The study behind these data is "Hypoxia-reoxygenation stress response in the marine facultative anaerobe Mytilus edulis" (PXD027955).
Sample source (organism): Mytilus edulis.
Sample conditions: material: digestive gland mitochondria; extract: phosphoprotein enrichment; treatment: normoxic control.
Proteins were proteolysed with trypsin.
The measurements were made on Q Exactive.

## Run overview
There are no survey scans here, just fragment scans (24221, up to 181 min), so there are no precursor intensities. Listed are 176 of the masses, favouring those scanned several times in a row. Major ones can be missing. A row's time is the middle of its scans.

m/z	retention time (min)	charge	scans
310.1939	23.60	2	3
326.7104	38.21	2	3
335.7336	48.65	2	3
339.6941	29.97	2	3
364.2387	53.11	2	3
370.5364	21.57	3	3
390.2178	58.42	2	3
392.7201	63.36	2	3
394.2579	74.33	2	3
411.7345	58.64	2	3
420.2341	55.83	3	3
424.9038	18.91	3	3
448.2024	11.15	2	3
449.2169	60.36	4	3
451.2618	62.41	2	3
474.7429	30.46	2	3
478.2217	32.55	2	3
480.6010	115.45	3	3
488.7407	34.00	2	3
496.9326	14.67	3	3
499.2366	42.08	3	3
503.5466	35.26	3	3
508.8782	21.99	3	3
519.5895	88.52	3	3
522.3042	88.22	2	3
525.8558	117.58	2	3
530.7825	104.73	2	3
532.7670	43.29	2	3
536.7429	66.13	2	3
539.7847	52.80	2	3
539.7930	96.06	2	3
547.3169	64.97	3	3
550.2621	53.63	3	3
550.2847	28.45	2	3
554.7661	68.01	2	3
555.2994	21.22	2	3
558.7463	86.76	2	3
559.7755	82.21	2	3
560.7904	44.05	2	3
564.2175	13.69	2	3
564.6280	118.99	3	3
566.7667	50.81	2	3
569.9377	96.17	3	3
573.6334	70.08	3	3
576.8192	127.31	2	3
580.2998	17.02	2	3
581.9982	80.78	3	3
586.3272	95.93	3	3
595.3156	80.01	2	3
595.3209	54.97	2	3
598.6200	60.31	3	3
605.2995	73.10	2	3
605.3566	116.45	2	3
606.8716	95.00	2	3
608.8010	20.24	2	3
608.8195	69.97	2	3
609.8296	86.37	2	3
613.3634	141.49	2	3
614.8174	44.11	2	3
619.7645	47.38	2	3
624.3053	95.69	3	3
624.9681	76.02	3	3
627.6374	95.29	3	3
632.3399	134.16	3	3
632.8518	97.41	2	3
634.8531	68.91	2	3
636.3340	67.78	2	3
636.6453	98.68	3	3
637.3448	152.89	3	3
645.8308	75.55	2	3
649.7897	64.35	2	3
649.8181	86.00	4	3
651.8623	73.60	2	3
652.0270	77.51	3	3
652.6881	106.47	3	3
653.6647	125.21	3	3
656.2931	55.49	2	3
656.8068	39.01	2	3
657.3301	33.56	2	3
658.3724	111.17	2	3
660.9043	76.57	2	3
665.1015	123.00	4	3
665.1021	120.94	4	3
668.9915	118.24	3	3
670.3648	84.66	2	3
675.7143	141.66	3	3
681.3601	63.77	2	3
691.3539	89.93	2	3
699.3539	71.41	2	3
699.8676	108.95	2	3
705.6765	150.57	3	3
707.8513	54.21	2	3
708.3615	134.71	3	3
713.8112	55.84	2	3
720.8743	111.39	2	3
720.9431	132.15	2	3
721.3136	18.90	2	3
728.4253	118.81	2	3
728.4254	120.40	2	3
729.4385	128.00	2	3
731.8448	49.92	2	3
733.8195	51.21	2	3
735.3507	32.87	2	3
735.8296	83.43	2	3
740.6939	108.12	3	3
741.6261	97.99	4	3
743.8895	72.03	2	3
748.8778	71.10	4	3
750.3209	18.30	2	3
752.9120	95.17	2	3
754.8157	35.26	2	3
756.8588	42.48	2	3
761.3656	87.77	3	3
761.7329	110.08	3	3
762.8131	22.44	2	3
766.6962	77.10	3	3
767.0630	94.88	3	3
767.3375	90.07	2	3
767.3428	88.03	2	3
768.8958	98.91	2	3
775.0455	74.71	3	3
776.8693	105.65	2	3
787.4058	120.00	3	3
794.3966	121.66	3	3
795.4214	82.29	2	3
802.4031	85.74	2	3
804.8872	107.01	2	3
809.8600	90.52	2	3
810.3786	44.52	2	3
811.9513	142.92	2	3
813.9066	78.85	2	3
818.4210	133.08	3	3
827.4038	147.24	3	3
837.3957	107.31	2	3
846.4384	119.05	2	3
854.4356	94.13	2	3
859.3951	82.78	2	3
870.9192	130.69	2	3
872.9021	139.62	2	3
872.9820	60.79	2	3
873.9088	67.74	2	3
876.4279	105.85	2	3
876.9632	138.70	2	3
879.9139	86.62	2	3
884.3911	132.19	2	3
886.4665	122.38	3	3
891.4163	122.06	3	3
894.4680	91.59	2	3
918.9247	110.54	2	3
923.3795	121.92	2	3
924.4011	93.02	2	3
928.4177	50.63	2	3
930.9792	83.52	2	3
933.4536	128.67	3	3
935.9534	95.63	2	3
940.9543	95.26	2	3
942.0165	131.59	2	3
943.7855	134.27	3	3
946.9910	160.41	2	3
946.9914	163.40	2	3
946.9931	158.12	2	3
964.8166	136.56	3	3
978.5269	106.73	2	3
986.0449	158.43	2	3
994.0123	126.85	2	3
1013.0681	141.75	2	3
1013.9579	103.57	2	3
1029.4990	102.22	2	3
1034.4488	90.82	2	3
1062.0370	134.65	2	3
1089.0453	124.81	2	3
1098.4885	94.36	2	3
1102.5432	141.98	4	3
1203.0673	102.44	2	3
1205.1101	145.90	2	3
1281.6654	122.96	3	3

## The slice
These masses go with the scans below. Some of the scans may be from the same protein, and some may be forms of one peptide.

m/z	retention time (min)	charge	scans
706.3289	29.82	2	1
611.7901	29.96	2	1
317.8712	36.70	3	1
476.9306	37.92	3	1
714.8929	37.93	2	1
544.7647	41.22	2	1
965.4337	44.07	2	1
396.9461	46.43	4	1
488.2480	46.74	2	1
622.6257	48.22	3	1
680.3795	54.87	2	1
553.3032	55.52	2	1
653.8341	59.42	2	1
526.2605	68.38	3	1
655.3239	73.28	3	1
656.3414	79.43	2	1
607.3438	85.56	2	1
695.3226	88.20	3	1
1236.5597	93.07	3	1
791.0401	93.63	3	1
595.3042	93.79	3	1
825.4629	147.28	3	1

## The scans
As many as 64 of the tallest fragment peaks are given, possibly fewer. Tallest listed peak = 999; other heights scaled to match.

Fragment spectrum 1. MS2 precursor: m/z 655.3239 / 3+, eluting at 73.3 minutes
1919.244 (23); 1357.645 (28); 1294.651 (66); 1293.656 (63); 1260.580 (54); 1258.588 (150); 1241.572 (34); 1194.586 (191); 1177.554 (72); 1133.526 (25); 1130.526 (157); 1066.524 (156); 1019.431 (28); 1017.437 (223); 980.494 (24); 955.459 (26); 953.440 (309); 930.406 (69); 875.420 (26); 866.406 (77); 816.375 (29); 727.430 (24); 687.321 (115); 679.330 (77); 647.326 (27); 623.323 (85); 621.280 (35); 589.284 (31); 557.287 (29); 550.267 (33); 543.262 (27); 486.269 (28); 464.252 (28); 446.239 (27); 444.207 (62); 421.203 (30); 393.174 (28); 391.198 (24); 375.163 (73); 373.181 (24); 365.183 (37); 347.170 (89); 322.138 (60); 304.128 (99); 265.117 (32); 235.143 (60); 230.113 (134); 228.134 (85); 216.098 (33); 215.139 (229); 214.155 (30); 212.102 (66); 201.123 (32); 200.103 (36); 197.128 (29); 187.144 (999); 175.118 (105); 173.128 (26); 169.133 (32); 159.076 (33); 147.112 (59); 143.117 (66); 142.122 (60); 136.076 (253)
Rank 1: TIAGTYVQISNEHLM(+15.99)DR, 0.99
Protein: Uncharacterized protein (MEDL_49841, A0A8S3TUS9)
Peak assignments:
mz,ion
136.076,imm Y
159.076,int. GT
173.128,int. IS-CO
175.118,y1
187.144,a2
197.128,b2-H2O
201.123,int. IS
212.102,int. AGT-H2O
215.139,b2
228.134,int. VQ
230.113,int. AGT
265.117,int. TY
304.128,int. GTY-H2O
322.138,int. GTY
373.181,y3-CH4SO
391.198,int. YVQ
393.174,int. AGTY
444.207,int. ISNE
486.269,y4-CH4SO
550.267,y4
621.280,y10-NH3 2+
623.323,y5-CH4SO
647.326,y11-CH4SO 2+
679.330,y11 2+
687.321,y5
816.375,y6
866.406,y15-H2O 2+
875.420,y15 2+
930.406,y7
953.440,y8-CH4SO
1017.437,y8
1066.524,y9-CH4SO
1130.526,y9
1194.586,y10-CH4SO
1241.572,y10-NH3
1258.588,y10
1293.656,y11-CH4SO
1294.651,y11-CH4SO M+1
1357.645,y11

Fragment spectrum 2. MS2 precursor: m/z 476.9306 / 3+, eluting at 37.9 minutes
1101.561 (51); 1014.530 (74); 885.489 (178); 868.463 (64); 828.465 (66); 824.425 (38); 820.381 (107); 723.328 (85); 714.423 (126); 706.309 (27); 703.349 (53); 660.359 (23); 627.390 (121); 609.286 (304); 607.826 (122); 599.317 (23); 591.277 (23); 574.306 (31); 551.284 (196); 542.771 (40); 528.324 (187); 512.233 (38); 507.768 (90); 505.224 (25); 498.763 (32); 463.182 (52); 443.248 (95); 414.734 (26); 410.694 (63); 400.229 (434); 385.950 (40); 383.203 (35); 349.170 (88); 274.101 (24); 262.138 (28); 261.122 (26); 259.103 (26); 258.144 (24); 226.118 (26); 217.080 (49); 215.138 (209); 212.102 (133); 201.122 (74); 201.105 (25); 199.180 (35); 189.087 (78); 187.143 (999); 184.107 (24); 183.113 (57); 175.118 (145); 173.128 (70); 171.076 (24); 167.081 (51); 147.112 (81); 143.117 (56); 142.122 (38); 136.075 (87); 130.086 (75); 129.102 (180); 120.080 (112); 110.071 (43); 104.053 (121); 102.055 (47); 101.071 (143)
Rank 1: TLLSEGNSVKPQR, 0.99
Protein: non-specific serine/threonine protein kinase (MEDL_63647, A0A8S3V6C4)
Peak assignments:
mz,ion
101.071,imm Q
102.055,imm E
173.128,int. LS-CO
175.118,y1
183.113,int. LS-H2O
187.143,a2
189.087,int. SE-CO
201.122,int. LS
215.138,b2
217.080,int. SE
226.118,int. PQ
259.103,int. GNS
274.101,int. SEG
383.203,y3-NH3
400.229,y3
414.734,y7 2+
443.248,y8 2+
498.763,y9-H2O 2+
507.768,y9 2+
528.324,y4
542.771,y10-NH3 2+
551.284,y10 2+
599.317,y11-NH3 2+
607.826,y11 2+
627.390,y5
714.423,y6
828.465,y7
868.463,y8-NH3
885.489,y8
1014.530,y9
1101.561,y10

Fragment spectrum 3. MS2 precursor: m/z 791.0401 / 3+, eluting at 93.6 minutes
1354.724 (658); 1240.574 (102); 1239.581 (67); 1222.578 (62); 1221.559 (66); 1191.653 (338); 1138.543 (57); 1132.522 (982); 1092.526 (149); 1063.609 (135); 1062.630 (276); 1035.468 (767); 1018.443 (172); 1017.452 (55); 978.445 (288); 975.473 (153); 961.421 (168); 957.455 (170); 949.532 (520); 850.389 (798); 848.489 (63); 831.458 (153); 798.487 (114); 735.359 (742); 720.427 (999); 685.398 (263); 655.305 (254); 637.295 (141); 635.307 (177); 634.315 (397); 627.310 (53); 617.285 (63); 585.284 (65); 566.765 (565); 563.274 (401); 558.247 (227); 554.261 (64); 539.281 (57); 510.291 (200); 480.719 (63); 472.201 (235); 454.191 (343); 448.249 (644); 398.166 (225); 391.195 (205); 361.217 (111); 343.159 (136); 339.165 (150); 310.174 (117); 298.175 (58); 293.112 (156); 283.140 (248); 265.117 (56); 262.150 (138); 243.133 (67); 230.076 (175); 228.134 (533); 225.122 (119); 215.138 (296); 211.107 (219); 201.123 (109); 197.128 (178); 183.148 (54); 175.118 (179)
Rank 1: ELNDIKFDYTPGQDTADSVSR, 0.99
Protein: non-specific serine/threonine protein kinase (MEDL_63647, A0A8S3V6C4)
Peak assignments:
mz,ion
175.118,y1
215.138,a2
225.122,b2-H2O
228.134,int. LN
230.076,int. ND
243.133,b2
262.150,y2
265.117,int. YT
283.140,int. PGQ
339.165,b3-H2O
343.159,int. LND
361.217,y3
391.195,int. KFD
398.166,int. PGQD
448.249,y4
454.191,b4-H2O
472.201,b4
480.719,y9-H2O 2+
554.261,int. KFDY
558.247,y11-NH3 2+
563.274,y5
566.765,y11 2+
585.284,b5
617.285,y12 2+
634.315,y6
735.359,y7
850.389,y8
957.455,b8-H2O
961.421,y9-NH3
975.473,b8
978.445,y9
1017.452,y10-H2O
1018.443,y10-NH3
1035.468,y10
1132.522,y11
1138.543,b9
1221.559,b10-H2O
1239.581,b10

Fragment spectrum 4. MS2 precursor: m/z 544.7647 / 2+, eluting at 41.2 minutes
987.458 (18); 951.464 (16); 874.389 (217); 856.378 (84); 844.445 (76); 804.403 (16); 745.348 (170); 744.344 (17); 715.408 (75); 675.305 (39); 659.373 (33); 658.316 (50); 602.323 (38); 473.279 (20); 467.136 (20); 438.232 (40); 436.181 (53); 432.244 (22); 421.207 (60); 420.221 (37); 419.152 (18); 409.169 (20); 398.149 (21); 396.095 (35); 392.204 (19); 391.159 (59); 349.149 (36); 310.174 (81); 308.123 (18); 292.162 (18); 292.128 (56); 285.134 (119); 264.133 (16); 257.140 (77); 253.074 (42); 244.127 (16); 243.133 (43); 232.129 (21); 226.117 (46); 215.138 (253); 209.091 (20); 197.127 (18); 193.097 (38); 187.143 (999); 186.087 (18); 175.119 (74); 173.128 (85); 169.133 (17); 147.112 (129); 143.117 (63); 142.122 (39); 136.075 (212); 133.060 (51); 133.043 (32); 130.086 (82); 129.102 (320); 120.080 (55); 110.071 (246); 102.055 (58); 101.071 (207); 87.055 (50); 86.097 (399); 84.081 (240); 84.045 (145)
Rank 1: TLESGYQYK, 0.99
Protein: K07071 (MEDL_22467, A0A8S3RI05)
Peak assignments:
mz,ion
84.045,imm E-H2O
84.081,imm K-NH3
86.097,imm L/I
101.071,imm Q
102.055,imm E
129.102,y1-H2O
130.086,y1-NH3
136.075,imm Y
147.112,y1
187.143,a2
197.127,b2-H2O
215.138,b2
243.133,int. LE
264.133,int. YQ-CO
292.128,int. YQ
292.162,y2-H2O
308.123,int. SGY
310.174,y2
349.149,int. GYQ
420.221,y3-H2O
421.207,y3-NH3
436.181,int. SGYQ
438.232,y3
658.316,y5
745.348,y6
856.378,y7-H2O
874.389,y7

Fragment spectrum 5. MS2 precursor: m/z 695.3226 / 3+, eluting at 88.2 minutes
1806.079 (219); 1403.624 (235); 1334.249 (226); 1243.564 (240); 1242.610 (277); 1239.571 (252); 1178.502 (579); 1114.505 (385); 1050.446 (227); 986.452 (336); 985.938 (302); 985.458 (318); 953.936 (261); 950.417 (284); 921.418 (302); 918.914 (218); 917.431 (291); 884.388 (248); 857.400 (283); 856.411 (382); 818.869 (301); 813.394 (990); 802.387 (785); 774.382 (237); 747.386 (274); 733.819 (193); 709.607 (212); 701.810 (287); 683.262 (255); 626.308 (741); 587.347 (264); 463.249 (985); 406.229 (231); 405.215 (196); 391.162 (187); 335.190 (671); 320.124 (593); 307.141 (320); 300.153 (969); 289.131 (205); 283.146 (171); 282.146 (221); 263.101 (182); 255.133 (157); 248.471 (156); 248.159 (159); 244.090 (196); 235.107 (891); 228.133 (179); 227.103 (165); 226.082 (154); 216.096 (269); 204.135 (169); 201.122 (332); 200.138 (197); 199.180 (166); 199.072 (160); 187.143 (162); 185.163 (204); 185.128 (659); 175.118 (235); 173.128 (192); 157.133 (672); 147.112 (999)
Rank 1: IADFGLC(+57.02)KEEM(+15.99)FYGASTK picked at isotope +1, 0.99
Protein: non-specific serine/threonine protein kinase (MEDL_25752, A0A8S3S4F5)
Peak assignments:
mz,ion
147.112,y1
157.133,a2
185.128,b2
216.096,int. GAS
248.159,y2
282.146,b3-H2O
300.153,b3
320.124,int. DFG
335.190,y3
391.162,int. ADFG
406.229,y4
463.249,y5
626.308,y6
733.819,y12 2+
818.869,y14 2+
856.411,y8-CH4SO
985.458,y9-CH4SO
1114.505,y10-CH4SO
1178.502,y10

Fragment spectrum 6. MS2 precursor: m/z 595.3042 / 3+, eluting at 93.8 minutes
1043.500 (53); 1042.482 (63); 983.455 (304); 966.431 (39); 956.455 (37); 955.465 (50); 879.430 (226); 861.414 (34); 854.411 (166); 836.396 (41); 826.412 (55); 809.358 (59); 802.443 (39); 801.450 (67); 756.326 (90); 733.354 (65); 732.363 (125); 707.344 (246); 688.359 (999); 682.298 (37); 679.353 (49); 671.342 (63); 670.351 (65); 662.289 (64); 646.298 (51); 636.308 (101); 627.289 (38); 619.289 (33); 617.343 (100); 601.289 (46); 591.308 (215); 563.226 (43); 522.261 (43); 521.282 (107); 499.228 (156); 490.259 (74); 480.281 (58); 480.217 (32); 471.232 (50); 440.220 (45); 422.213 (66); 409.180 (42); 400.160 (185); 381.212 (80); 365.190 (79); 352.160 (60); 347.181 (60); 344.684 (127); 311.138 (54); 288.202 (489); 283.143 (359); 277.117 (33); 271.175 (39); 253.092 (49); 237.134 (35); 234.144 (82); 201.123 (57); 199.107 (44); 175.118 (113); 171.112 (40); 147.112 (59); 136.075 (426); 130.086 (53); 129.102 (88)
Rank 1: NLHGVDAFEIPTSDLR, 0.99
Protein: ATAD1 (MEDL_15732, A0A8S3QWH9)
Peak assignments:
mz,ion
171.112,int. PT-CO
175.118,y1
199.107,int. PT
271.175,y2-NH3
277.117,int. FE
288.202,y2
344.684,y6 2+
347.181,b3-H2O
365.190,b3
409.180,int. HGVD
422.213,b4
490.259,y4
521.282,b5
591.308,y5
636.308,b6
670.351,y6-H2O
679.353,a7
688.359,y6
707.344,b7
801.450,y7
826.412,a8
836.396,b8-H2O
854.411,b8
955.465,a9
966.431,b9-NH3
983.455,b9

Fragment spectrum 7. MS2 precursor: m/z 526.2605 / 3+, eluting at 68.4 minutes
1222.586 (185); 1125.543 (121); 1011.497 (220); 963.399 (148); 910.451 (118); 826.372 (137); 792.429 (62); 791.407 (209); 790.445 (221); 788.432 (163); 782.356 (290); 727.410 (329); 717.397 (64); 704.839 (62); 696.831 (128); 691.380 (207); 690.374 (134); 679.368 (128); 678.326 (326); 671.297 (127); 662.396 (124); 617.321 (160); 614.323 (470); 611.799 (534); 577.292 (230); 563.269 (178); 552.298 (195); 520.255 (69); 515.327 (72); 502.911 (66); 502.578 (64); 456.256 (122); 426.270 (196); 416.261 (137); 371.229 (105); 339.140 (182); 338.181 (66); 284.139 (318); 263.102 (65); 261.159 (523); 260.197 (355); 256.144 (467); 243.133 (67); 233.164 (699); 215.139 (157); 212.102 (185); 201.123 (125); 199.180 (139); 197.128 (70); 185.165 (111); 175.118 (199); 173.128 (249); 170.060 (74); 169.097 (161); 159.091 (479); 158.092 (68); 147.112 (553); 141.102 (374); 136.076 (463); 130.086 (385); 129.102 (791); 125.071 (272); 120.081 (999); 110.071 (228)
Rank 1: APWPNTKDDYELK, 0.99
Protein: non-specific serine/threonine protein kinase (MEDL_63647, A0A8S3V6C4)
Peak assignments:
mz,ion
129.102,y1-H2O
130.086,y1-NH3
136.076,imm Y
141.102,a2
147.112,y1
159.091,imm W
169.097,b2
260.197,y2
371.229,y3-H2O
502.578,y12 3+
502.911,y12 3+ M+1
520.255,parent-H2O 3+
552.298,y4
563.269,y9 2+
611.799,y10 2+
671.297,int. PNTKDD
704.839,y11 2+
782.356,y6
910.451,b8
1011.497,y8
1125.543,y9
1222.586,y10

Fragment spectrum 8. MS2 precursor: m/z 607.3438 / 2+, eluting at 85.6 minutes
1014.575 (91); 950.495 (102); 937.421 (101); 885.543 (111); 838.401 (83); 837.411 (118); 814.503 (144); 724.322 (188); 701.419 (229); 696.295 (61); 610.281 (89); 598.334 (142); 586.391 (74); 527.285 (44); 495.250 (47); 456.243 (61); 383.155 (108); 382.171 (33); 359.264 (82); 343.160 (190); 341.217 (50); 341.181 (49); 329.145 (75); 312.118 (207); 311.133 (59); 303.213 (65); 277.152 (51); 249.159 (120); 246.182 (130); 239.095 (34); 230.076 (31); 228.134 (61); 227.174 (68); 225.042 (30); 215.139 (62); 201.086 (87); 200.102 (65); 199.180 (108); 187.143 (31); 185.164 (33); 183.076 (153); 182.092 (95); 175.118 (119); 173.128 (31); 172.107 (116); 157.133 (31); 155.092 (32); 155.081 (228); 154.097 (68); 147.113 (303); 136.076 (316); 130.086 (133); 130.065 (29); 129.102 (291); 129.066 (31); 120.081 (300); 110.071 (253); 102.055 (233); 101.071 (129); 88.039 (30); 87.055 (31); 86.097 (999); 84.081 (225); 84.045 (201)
Rank 1: QAEALDNLLVK, 0.99
Protein: Adenylate kinase (MEDL_30494, A0A8S3S5L4)
Peak assignments:
mz,ion
84.045,imm E-H2O
84.081,imm K-NH3
86.097,imm L/I
87.055,imm N
88.039,imm D
101.071,a1
102.055,imm E
129.102,y1-H2O
130.086,y1-NH3
147.113,y1
172.107,a2
182.092,b2-H2O
183.076,b2-NH3
199.180,int. LL-CO
200.102,b2
201.086,int. AE
227.174,int. LL
228.134,int. NL
230.076,int. DN
246.182,y2
311.133,b3-H2O
312.118,b3-NH3
329.145,b3
341.217,int. NLL
343.160,int. LDN
359.264,y3
382.171,b4-H2O
383.155,b4-NH3
456.243,int. LDNL
495.250,b5-H2O
586.391,y5
598.334,parent-H2O 2+
610.281,b6-H2O
701.419,y6
724.322,b7-H2O
814.503,y7
837.411,b8-H2O
885.543,y8
950.495,b9-H2O
1014.575,y9

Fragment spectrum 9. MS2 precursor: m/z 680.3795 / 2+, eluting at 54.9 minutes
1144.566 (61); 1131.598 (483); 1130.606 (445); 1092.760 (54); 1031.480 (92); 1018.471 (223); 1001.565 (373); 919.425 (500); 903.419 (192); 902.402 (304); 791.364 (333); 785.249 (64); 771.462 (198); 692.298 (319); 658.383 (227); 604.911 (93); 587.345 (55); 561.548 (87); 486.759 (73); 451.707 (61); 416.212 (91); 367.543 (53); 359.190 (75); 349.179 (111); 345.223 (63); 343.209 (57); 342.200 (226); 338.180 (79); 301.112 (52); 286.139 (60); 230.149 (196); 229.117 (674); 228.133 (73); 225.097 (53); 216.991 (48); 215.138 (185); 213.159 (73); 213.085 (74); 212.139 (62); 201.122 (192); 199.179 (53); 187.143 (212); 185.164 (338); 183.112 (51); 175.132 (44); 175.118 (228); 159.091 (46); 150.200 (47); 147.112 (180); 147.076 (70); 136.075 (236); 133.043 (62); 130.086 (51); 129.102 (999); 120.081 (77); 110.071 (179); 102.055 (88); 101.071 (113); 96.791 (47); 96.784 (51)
Rank 1: TKETEIAIEVAR, 0.99
Protein: Uncharacterized protein (MEDL_49841, A0A8S3TUS9)
Peak assignments:
mz,ion
102.055,imm E
175.118,y1
212.139,b2-H2O
230.149,b2
345.223,y3
359.190,b3
587.345,y5
658.383,y6
771.462,y7
1001.565,y9
1130.606,y10

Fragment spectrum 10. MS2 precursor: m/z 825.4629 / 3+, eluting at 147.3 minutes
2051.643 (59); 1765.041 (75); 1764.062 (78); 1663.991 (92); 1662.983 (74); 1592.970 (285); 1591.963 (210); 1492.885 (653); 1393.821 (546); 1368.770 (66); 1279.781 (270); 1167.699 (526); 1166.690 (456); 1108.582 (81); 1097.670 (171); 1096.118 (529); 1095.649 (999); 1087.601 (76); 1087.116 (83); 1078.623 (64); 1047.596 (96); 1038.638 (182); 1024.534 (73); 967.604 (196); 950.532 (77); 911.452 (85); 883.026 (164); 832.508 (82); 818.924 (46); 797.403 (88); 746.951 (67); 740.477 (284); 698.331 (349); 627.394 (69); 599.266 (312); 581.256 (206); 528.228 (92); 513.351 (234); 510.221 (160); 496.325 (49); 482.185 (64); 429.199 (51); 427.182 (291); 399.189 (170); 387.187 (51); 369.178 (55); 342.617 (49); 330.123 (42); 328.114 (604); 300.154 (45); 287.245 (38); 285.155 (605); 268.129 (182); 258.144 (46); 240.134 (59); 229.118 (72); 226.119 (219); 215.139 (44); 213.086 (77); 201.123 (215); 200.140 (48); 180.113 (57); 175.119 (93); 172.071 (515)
Rank 1: NGIPDDVTAVVNLAGANILNPLKR, 0.99
Protein: K07071 (MEDL_22467, A0A8S3RI05)
Peak assignments:
mz,ion
172.071,b2
175.119,y1
200.140,y3-NH3 2+
201.123,int. VT
213.086,int. PD
268.129,b3-NH3
285.155,b3
328.114,int. PDD
387.187,int. DVTA
427.182,int. PDDV
496.325,y4-NH3
513.351,y4
528.228,int. PDDVT
599.266,int. PDDVTA
627.394,y5
740.477,y6
746.951,y14 2+
967.604,y8
1038.638,y9
1166.690,y11
1167.699,y11 M+1
1279.781,y12
1393.821,y13
1492.885,y14
1591.963,y15
1592.970,y15 M+1
1764.062,y17

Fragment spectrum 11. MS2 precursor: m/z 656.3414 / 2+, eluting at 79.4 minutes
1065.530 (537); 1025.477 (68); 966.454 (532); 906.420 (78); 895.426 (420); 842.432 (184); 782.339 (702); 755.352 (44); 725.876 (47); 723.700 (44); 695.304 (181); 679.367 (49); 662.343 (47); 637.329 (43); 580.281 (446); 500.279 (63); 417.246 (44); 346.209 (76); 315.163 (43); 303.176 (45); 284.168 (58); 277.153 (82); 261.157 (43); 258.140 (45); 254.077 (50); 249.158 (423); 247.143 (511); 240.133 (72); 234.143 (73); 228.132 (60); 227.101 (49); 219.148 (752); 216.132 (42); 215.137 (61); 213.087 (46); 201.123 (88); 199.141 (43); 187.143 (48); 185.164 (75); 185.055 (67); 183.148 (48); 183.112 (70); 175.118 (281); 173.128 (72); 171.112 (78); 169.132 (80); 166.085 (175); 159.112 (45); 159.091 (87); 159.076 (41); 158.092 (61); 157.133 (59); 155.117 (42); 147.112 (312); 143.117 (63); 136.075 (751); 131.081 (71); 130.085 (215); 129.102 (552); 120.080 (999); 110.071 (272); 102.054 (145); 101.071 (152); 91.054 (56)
Rank 1: FVVALSDGGYQR, 0.99
Protein: RNA helicase (MEDL_52177, A0A8S3UBJ2)
Peak assignments:
mz,ion
101.071,imm Q
120.080,imm F
136.075,imm Y
143.117,int. VA-CO
158.092,y1-NH3
171.112,int. VA
173.128,int. LS-CO
175.118,y1
183.112,int. LS-H2O
199.141,int. VV
201.123,int. LS
219.148,a2
247.143,b2
303.176,y2
346.209,b3
417.246,b4
580.281,y5
695.304,y6
782.339,y7
895.426,y8
966.454,y9
1065.530,y10

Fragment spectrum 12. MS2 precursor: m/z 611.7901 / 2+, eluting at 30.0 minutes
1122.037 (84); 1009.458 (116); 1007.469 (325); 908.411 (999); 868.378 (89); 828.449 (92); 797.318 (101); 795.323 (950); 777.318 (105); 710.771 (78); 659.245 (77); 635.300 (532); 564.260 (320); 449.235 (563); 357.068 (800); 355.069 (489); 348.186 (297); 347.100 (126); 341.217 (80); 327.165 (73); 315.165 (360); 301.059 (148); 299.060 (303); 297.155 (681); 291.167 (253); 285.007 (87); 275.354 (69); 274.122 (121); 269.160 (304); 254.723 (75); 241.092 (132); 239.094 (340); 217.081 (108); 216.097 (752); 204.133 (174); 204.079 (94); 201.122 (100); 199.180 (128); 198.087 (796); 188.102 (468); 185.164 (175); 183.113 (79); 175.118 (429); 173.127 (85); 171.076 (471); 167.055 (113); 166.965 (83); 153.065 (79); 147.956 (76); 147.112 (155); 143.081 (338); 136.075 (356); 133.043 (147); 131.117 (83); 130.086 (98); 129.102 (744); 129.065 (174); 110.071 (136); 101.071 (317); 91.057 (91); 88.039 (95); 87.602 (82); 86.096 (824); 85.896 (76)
Rank 1: NTVIC(+57.02)ADTGSGK, 0.99
Protein: RNA helicase (MEDL_52177, A0A8S3UBJ2)
Peak assignments:
mz,ion
86.096,imm L/I
88.039,imm D
129.102,y1-H2O
130.086,y1-NH3
133.043,imm C(cam)
147.112,y1
173.127,int. TV-CO
183.113,int. TV-H2O
188.102,a2
198.087,b2-H2O
201.122,int. TV
204.133,y2
216.097,b2
217.081,int. DT
274.122,y6-NH3 2+
291.167,y3
297.155,b3-H2O
315.165,b3
347.100,int. C(+57.02)AD
348.186,y4
449.235,y5
564.260,y6
635.300,y7
777.318,y8-H2O
795.323,y8
908.411,y9
1007.469,y10

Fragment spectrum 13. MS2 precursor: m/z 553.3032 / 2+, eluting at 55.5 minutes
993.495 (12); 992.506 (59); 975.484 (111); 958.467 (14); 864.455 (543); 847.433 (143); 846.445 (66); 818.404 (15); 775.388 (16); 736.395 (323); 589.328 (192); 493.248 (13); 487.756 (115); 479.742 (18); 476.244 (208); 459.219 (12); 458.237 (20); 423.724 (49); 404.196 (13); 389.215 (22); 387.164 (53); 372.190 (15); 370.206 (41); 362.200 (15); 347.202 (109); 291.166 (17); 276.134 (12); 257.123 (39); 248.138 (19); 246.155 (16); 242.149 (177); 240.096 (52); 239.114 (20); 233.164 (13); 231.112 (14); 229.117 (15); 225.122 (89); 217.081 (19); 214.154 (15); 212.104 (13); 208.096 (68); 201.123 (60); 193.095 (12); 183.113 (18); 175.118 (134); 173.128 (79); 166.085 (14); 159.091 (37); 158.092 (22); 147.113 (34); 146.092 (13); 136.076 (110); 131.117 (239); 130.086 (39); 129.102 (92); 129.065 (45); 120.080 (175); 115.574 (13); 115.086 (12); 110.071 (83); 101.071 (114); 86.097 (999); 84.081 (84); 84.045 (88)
Rank 1: IQQFIETAR, 0.99
Protein: Uncharacterized protein (MEDL_49841, A0A8S3TUS9)
Peak assignments:
mz,ion
84.045,imm E-H2O
86.097,imm L/I
101.071,imm Q
120.080,imm F
158.092,y1-NH3
175.118,y1
214.154,a2
225.122,b2-NH3
242.149,b2
246.155,y2
248.138,int. QF-CO
257.123,int. QQ
276.134,int. QF
347.202,y3
370.206,b3
389.215,int. QFI
423.724,y7-H2O 2+
458.237,y4-H2O
459.219,y4-NH3
476.244,y4
487.756,y8-H2O 2+
589.328,y5
736.395,y6
846.445,y7-H2O
847.433,y7-NH3
864.455,y7
975.484,y8-NH3
992.506,y8

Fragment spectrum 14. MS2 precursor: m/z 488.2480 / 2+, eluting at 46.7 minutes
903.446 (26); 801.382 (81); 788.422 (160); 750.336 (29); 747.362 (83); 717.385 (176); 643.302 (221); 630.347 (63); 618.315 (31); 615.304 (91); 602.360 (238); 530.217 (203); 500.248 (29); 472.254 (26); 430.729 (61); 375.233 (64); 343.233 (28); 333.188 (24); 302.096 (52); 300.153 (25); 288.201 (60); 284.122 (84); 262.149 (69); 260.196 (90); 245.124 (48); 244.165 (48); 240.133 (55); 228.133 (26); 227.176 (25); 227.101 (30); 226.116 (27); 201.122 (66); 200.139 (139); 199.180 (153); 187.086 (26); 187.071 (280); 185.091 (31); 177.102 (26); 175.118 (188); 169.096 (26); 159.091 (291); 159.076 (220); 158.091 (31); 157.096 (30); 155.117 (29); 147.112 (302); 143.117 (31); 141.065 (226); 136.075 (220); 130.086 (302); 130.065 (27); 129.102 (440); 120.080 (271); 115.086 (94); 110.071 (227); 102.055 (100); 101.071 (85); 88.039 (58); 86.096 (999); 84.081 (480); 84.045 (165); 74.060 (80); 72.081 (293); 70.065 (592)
Rank 1: ADADINLSR picked at isotope +1, 0.90
Peak assignments:
mz,ion
86.096,imm L/I
88.039,imm D
158.091,y1-NH3
159.076,a2
175.118,y1
187.071,b2
245.124,y2-NH3
262.149,y2
300.153,int. ADI
302.096,int. DAD
375.233,y3
472.254,y4-NH3
602.360,y5
717.385,y6
788.422,y7
903.446,y8

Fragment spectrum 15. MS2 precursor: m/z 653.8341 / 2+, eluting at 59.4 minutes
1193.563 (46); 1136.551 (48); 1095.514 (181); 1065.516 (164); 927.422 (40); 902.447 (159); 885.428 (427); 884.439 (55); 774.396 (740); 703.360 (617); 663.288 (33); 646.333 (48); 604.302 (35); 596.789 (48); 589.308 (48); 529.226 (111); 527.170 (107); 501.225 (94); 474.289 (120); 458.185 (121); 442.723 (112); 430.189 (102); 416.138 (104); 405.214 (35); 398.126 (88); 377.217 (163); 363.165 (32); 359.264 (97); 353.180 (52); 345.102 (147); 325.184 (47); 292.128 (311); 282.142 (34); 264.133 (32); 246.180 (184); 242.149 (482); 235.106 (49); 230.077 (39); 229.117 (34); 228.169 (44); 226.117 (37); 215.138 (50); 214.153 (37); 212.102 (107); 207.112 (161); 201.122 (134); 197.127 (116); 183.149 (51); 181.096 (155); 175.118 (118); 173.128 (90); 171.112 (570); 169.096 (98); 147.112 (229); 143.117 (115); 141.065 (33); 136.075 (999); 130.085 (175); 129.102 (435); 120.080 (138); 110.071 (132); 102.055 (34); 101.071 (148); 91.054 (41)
Rank 1: LGAYQAGGDDIVK, 0.99
Protein: RP-L1 (MEDL_31187, A0A8S3SEF2)
Peak assignments:
mz,ion
101.071,imm Q
129.102,y1-H2O
130.085,y1-NH3
136.075,imm Y
143.117,a2
147.112,y1
171.112,b2
201.122,int. DI-CO
207.112,int. AY-CO
214.153,a3
228.169,y2-H2O
229.117,int. DI
230.077,int. GGD
235.106,int. AY
242.149,b3
246.180,y2
264.133,int. YQ-CO
292.128,int. YQ
345.102,int. GGDD
359.264,y3
363.165,int. AYQ
377.217,a4
405.214,b4
442.723,y9-H2O 2+
474.289,y4
604.302,b6
646.333,y6
703.360,y7
774.396,y8
884.439,y9-H2O
885.428,y9-NH3
902.447,y9
1065.516,y10
1136.551,y11
1193.563,y12

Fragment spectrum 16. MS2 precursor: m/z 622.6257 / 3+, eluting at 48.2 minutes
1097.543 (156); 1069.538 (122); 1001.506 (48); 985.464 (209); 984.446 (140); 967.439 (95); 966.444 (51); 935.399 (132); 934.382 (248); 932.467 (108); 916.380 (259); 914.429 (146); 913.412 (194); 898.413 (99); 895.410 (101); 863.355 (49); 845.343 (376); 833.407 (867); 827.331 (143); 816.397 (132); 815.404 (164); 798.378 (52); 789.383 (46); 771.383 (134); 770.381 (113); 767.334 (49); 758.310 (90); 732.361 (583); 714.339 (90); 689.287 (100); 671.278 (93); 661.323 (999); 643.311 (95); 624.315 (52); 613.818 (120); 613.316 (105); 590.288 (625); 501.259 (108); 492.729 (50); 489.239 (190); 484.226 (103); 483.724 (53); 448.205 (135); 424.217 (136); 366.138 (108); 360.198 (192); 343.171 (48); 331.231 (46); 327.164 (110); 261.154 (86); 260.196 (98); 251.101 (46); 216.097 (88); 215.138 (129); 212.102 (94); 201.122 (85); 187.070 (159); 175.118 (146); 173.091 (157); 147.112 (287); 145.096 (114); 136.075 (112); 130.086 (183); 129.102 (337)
Rank 1: MPTQSGSSSAVTAATENAR, 0.99
Protein: Uncharacterized protein (MEDL_49841, A0A8S3TUS9)
Peak assignments:
mz,ion
145.096,int. TA-CO
173.091,int. TA
175.118,y1
201.122,int. VT
216.097,int. QS
327.164,int. PTQ
343.171,y3-NH3
360.198,y3
489.239,y4
590.288,y5
643.311,y6-H2O
661.323,y6
671.278,b7-H2O
689.287,b7
732.361,y7
758.310,b8-H2O
815.404,y8-H2O
833.407,y8
845.343,b9-H2O
863.355,b9
916.380,b10-H2O
932.467,y9
934.382,b10

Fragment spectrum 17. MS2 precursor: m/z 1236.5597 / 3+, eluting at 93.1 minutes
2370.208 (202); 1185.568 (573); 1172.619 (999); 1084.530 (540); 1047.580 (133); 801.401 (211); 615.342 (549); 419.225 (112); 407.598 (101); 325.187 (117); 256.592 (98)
Rank 1: SVGDGETVEFDVVEGEKGNEAC(+57.02)NVTGPEGEPVQGSK picked at isotope +1, 0.50; SVGDGETVEFDVVEGEKGN(+0.98)EAC(+57.02)NVTGPEGEPVQGSK, 0.05; something else, 0.45
Deamidation and a 13C precursor both add about 1 Da.
Protein: YBX1 (MEDL_41175, A0A8S3TBN4), if the peptide is right
Peak assignments for the leading candidate:
mz,ion
325.187,int. PVQ
419.225,y4
615.342,y6
801.401,y8
1084.530,y11
1185.568,y12

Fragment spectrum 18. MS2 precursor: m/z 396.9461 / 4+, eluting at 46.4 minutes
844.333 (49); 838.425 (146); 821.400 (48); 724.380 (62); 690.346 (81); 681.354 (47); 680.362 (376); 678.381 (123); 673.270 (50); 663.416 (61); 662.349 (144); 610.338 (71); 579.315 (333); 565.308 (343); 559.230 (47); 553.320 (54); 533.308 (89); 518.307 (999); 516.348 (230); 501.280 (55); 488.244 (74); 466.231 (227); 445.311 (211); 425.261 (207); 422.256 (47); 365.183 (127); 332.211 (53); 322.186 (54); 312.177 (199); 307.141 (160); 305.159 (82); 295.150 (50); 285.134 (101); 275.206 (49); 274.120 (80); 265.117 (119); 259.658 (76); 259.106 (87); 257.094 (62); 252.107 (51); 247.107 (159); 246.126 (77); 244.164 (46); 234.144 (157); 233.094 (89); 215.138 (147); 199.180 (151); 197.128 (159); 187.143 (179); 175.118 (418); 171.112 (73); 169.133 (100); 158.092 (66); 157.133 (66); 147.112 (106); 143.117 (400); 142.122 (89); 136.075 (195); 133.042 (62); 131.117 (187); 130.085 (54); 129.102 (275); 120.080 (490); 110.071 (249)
Rank 1: GLEYFHNNGQIHR, 0.99
Protein: non-specific serine/threonine protein kinase (MEDL_63647, A0A8S3V6C4)
Peak assignments:
mz,ion
110.071,imm H
120.080,imm F
136.075,imm Y
143.117,a2
158.092,y1-NH3
171.112,b2
175.118,y1
295.150,y2-NH3
312.177,y2
425.261,y3
488.244,y8 2+
553.320,y4
610.338,y5
724.380,y6
821.400,y7-NH3
838.425,y7

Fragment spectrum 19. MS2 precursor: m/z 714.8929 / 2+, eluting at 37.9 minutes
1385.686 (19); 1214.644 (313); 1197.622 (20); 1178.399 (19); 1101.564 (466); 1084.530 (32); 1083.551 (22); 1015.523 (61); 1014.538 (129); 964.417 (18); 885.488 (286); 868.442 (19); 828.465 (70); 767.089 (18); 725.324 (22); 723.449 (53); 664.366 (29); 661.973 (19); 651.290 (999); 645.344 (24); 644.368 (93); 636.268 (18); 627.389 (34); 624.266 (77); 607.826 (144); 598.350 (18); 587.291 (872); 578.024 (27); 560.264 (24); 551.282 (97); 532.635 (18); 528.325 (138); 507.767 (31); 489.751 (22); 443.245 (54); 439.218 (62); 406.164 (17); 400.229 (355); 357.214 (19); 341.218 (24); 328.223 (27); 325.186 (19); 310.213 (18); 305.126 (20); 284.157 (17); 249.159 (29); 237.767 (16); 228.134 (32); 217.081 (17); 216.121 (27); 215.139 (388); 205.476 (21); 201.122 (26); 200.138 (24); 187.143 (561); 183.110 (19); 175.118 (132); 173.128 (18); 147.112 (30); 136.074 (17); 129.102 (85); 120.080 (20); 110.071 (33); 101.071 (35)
The same neutral mass as scan 2, in a different charge state and at about the same time. Recurring here: scan 2's y7, y8, y8 2+, y9, y9 2+, y10, y10 2+ and y11 2+.
Rank 1: TLLSEGNSVKPQR, 0.99
Protein: non-specific serine/threonine protein kinase (MEDL_63647, A0A8S3V6C4)
Peak assignments:
mz,ion
101.071,imm Q
173.128,int. LS-CO
175.118,y1
183.110,int. LS-H2O
187.143,a2
201.122,int. LS
215.139,b2
217.081,int. SE
310.213,b3-H2O
328.223,b3
400.229,y3
443.245,y8 2+
507.767,y9 2+
528.325,y4
551.282,y10 2+
607.826,y11 2+
627.389,y5
664.366,y12 2+
828.465,y7
885.488,y8
1014.538,y9
1083.551,y10-H2O
1084.530,y10-NH3
1101.564,y10
1197.622,y11-NH3
1214.644,y11

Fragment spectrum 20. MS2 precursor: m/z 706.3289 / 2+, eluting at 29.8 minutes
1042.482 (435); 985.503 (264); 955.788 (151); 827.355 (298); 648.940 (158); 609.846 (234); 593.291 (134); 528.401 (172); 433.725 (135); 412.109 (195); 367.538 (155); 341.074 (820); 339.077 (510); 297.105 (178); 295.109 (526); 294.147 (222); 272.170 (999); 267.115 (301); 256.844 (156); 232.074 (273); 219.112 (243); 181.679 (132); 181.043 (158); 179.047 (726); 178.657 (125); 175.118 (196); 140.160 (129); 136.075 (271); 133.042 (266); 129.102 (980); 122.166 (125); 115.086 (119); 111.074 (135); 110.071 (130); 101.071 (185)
Rank 1: not identified

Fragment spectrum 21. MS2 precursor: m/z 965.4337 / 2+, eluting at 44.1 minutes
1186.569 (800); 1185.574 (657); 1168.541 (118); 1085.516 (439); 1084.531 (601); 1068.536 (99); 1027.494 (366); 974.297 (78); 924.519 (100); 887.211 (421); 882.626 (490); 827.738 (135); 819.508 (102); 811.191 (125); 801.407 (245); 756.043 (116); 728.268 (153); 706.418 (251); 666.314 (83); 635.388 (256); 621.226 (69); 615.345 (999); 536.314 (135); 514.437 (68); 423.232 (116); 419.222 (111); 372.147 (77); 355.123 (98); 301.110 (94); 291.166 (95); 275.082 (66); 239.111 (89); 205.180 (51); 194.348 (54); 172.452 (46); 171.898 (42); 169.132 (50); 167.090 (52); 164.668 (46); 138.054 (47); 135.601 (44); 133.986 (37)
Rank 1: GNEAC(+57.02)NVTGPEGEPVQGSK, 0.99
Protein: YBX1 (MEDL_41175, A0A8S3TBN4)
Peak assignments:
mz,ion
275.082,int. C(+57.02)N
291.166,y3
301.110,b3
355.123,b4-NH3
372.147,b4
419.222,y4
615.345,y6
728.268,b7-NH3
801.407,y8
1027.494,y10
1084.531,y11
1168.541,y12-NH3
1185.574,y12
1186.569,y12 M+1

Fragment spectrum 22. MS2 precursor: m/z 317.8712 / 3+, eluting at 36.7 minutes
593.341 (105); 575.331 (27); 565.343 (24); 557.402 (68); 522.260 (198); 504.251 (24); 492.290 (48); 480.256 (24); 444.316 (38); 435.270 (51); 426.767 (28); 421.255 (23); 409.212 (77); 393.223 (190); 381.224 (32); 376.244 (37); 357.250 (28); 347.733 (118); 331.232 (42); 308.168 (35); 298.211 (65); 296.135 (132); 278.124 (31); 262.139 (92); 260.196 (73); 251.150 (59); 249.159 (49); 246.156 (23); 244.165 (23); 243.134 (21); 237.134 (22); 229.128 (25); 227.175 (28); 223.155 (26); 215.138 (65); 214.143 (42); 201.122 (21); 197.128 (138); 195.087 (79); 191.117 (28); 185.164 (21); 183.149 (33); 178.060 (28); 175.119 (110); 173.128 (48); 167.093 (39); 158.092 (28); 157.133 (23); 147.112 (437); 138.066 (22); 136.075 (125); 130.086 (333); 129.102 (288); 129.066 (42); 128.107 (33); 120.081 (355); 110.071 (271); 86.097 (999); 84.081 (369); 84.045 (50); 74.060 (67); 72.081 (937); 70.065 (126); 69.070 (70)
Rank 1: VTGHLLAIK, 0.99
Protein: non-specific serine/threonine protein kinase (MEDL_25752, A0A8S3S4F5)
Peak assignments:
mz,ion
72.081,imm V
74.060,y1 2+
84.081,imm K-NH3
86.097,imm L/I
110.071,imm H
129.102,y1-H2O
130.086,y1-NH3
147.112,y1
167.093,int. GH-CO
173.128,a2
195.087,int. GH
201.122,b2
223.155,int. HL-CO
227.175,int. LL
251.150,int. HL
260.196,y2
278.124,int. TGH-H2O
296.135,int. TGH
298.211,int. LLA
308.168,int. GHL
331.232,y3
347.733,y6 2+
376.244,y7 2+
421.255,int. GHLL
426.767,y8 2+
435.270,int. HLLA
444.316,y4
557.402,y5

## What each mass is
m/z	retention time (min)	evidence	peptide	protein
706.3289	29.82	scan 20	unknown	-
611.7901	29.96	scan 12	NTVIC(+57.02)ADTGSGK	RNA helicase (A0A8S3UBJ2)
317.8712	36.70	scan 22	VTGHLLAIK	non-specific serine/threonine protein kinase (A0A8S3S4F5)
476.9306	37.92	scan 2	TLLSEGNSVKPQR	non-specific serine/threonine protein kinase (A0A8S3V6C4)
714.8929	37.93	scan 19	TLLSEGNSVKPQR	non-specific serine/threonine protein kinase (A0A8S3V6C4)
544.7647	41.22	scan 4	TLESGYQYK	K07071 (A0A8S3RI05)
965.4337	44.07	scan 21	GNEAC(+57.02)NVTGPEGEPVQGSK	YBX1 (A0A8S3TBN4)
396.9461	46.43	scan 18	GLEYFHNNGQIHR	non-specific serine/threonine protein kinase (A0A8S3V6C4)
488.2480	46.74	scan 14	ADADINLSR picked at isotope +1	-
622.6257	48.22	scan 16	MPTQSGSSSAVTAATENAR	Uncharacterized protein (A0A8S3TUS9)
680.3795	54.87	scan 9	TKETEIAIEVAR	Uncharacterized protein (A0A8S3TUS9)
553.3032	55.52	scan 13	IQQFIETAR	Uncharacterized protein (A0A8S3TUS9)
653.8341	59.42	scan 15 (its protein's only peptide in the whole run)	LGAYQAGGDDIVK	RP-L1 (A0A8S3SEF2) (rests on one peptide)
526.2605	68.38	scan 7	APWPNTKDDYELK	non-specific serine/threonine protein kinase (A0A8S3V6C4)
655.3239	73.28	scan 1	TIAGTYVQISNEHLM(+15.99)DR	Uncharacterized protein (A0A8S3TUS9)
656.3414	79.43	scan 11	FVVALSDGGYQR	RNA helicase (A0A8S3UBJ2)
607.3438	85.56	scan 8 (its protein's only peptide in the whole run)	QAEALDNLLVK	Adenylate kinase (A0A8S3S5L4) (rests on one peptide)
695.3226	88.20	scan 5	IADFGLC(+57.02)KEEM(+15.99)FYGASTK picked at isotope +1	non-specific serine/threonine protein kinase (A0A8S3S4F5)
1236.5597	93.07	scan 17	SVGDGETVEFDVVEGEKGNEAC(+57.02)NVTGPEGEPVQGSK picked at isotope +1 (only a guess)	YBX1 (A0A8S3TBN4), if the peptide is right
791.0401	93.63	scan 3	ELNDIKFDYTPGQDTADSVSR	non-specific serine/threonine protein kinase (A0A8S3V6C4)
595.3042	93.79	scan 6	NLHGVDAFEIPTSDLR	ATAD1 (A0A8S3QWH9)
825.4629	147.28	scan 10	NGIPDDVTAVVNLAGANILNPLKR	K07071 (A0A8S3RI05)

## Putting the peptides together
- Scans 1, 9, 13 and 16: 4 peptides of Uncharacterized protein (MEDL_49841, A0A8S3TUS9). These scans cover residues 185-196, 340-348, 435-453 and 590-606 of its 703 residues.
- Scans 2, 3, 7, 18 and 19: 4 peptides of non-specific serine/threonine protein kinase (MEDL_63647, A0A8S3V6C4). These scans cover residues 14-26, 94-106, 264-276 and 360-380 of its 421 residues.
- Scans 4 and 10: 2 peptides of K07071 (MEDL_22467, A0A8S3RI05). These scans cover residues 47-70 and 274-282 of its 295 residues.
- Scans 5 and 22: 2 peptides of non-specific serine/threonine protein kinase (MEDL_25752, A0A8S3S4F5). These scans cover residues 142-150 and 260-277 of its 472 residues.
- Scans 11 and 12: 2 peptides of RNA helicase (MEDL_52177, A0A8S3UBJ2). These scans cover residues 484-495 and 699-710 of its 1367 residues.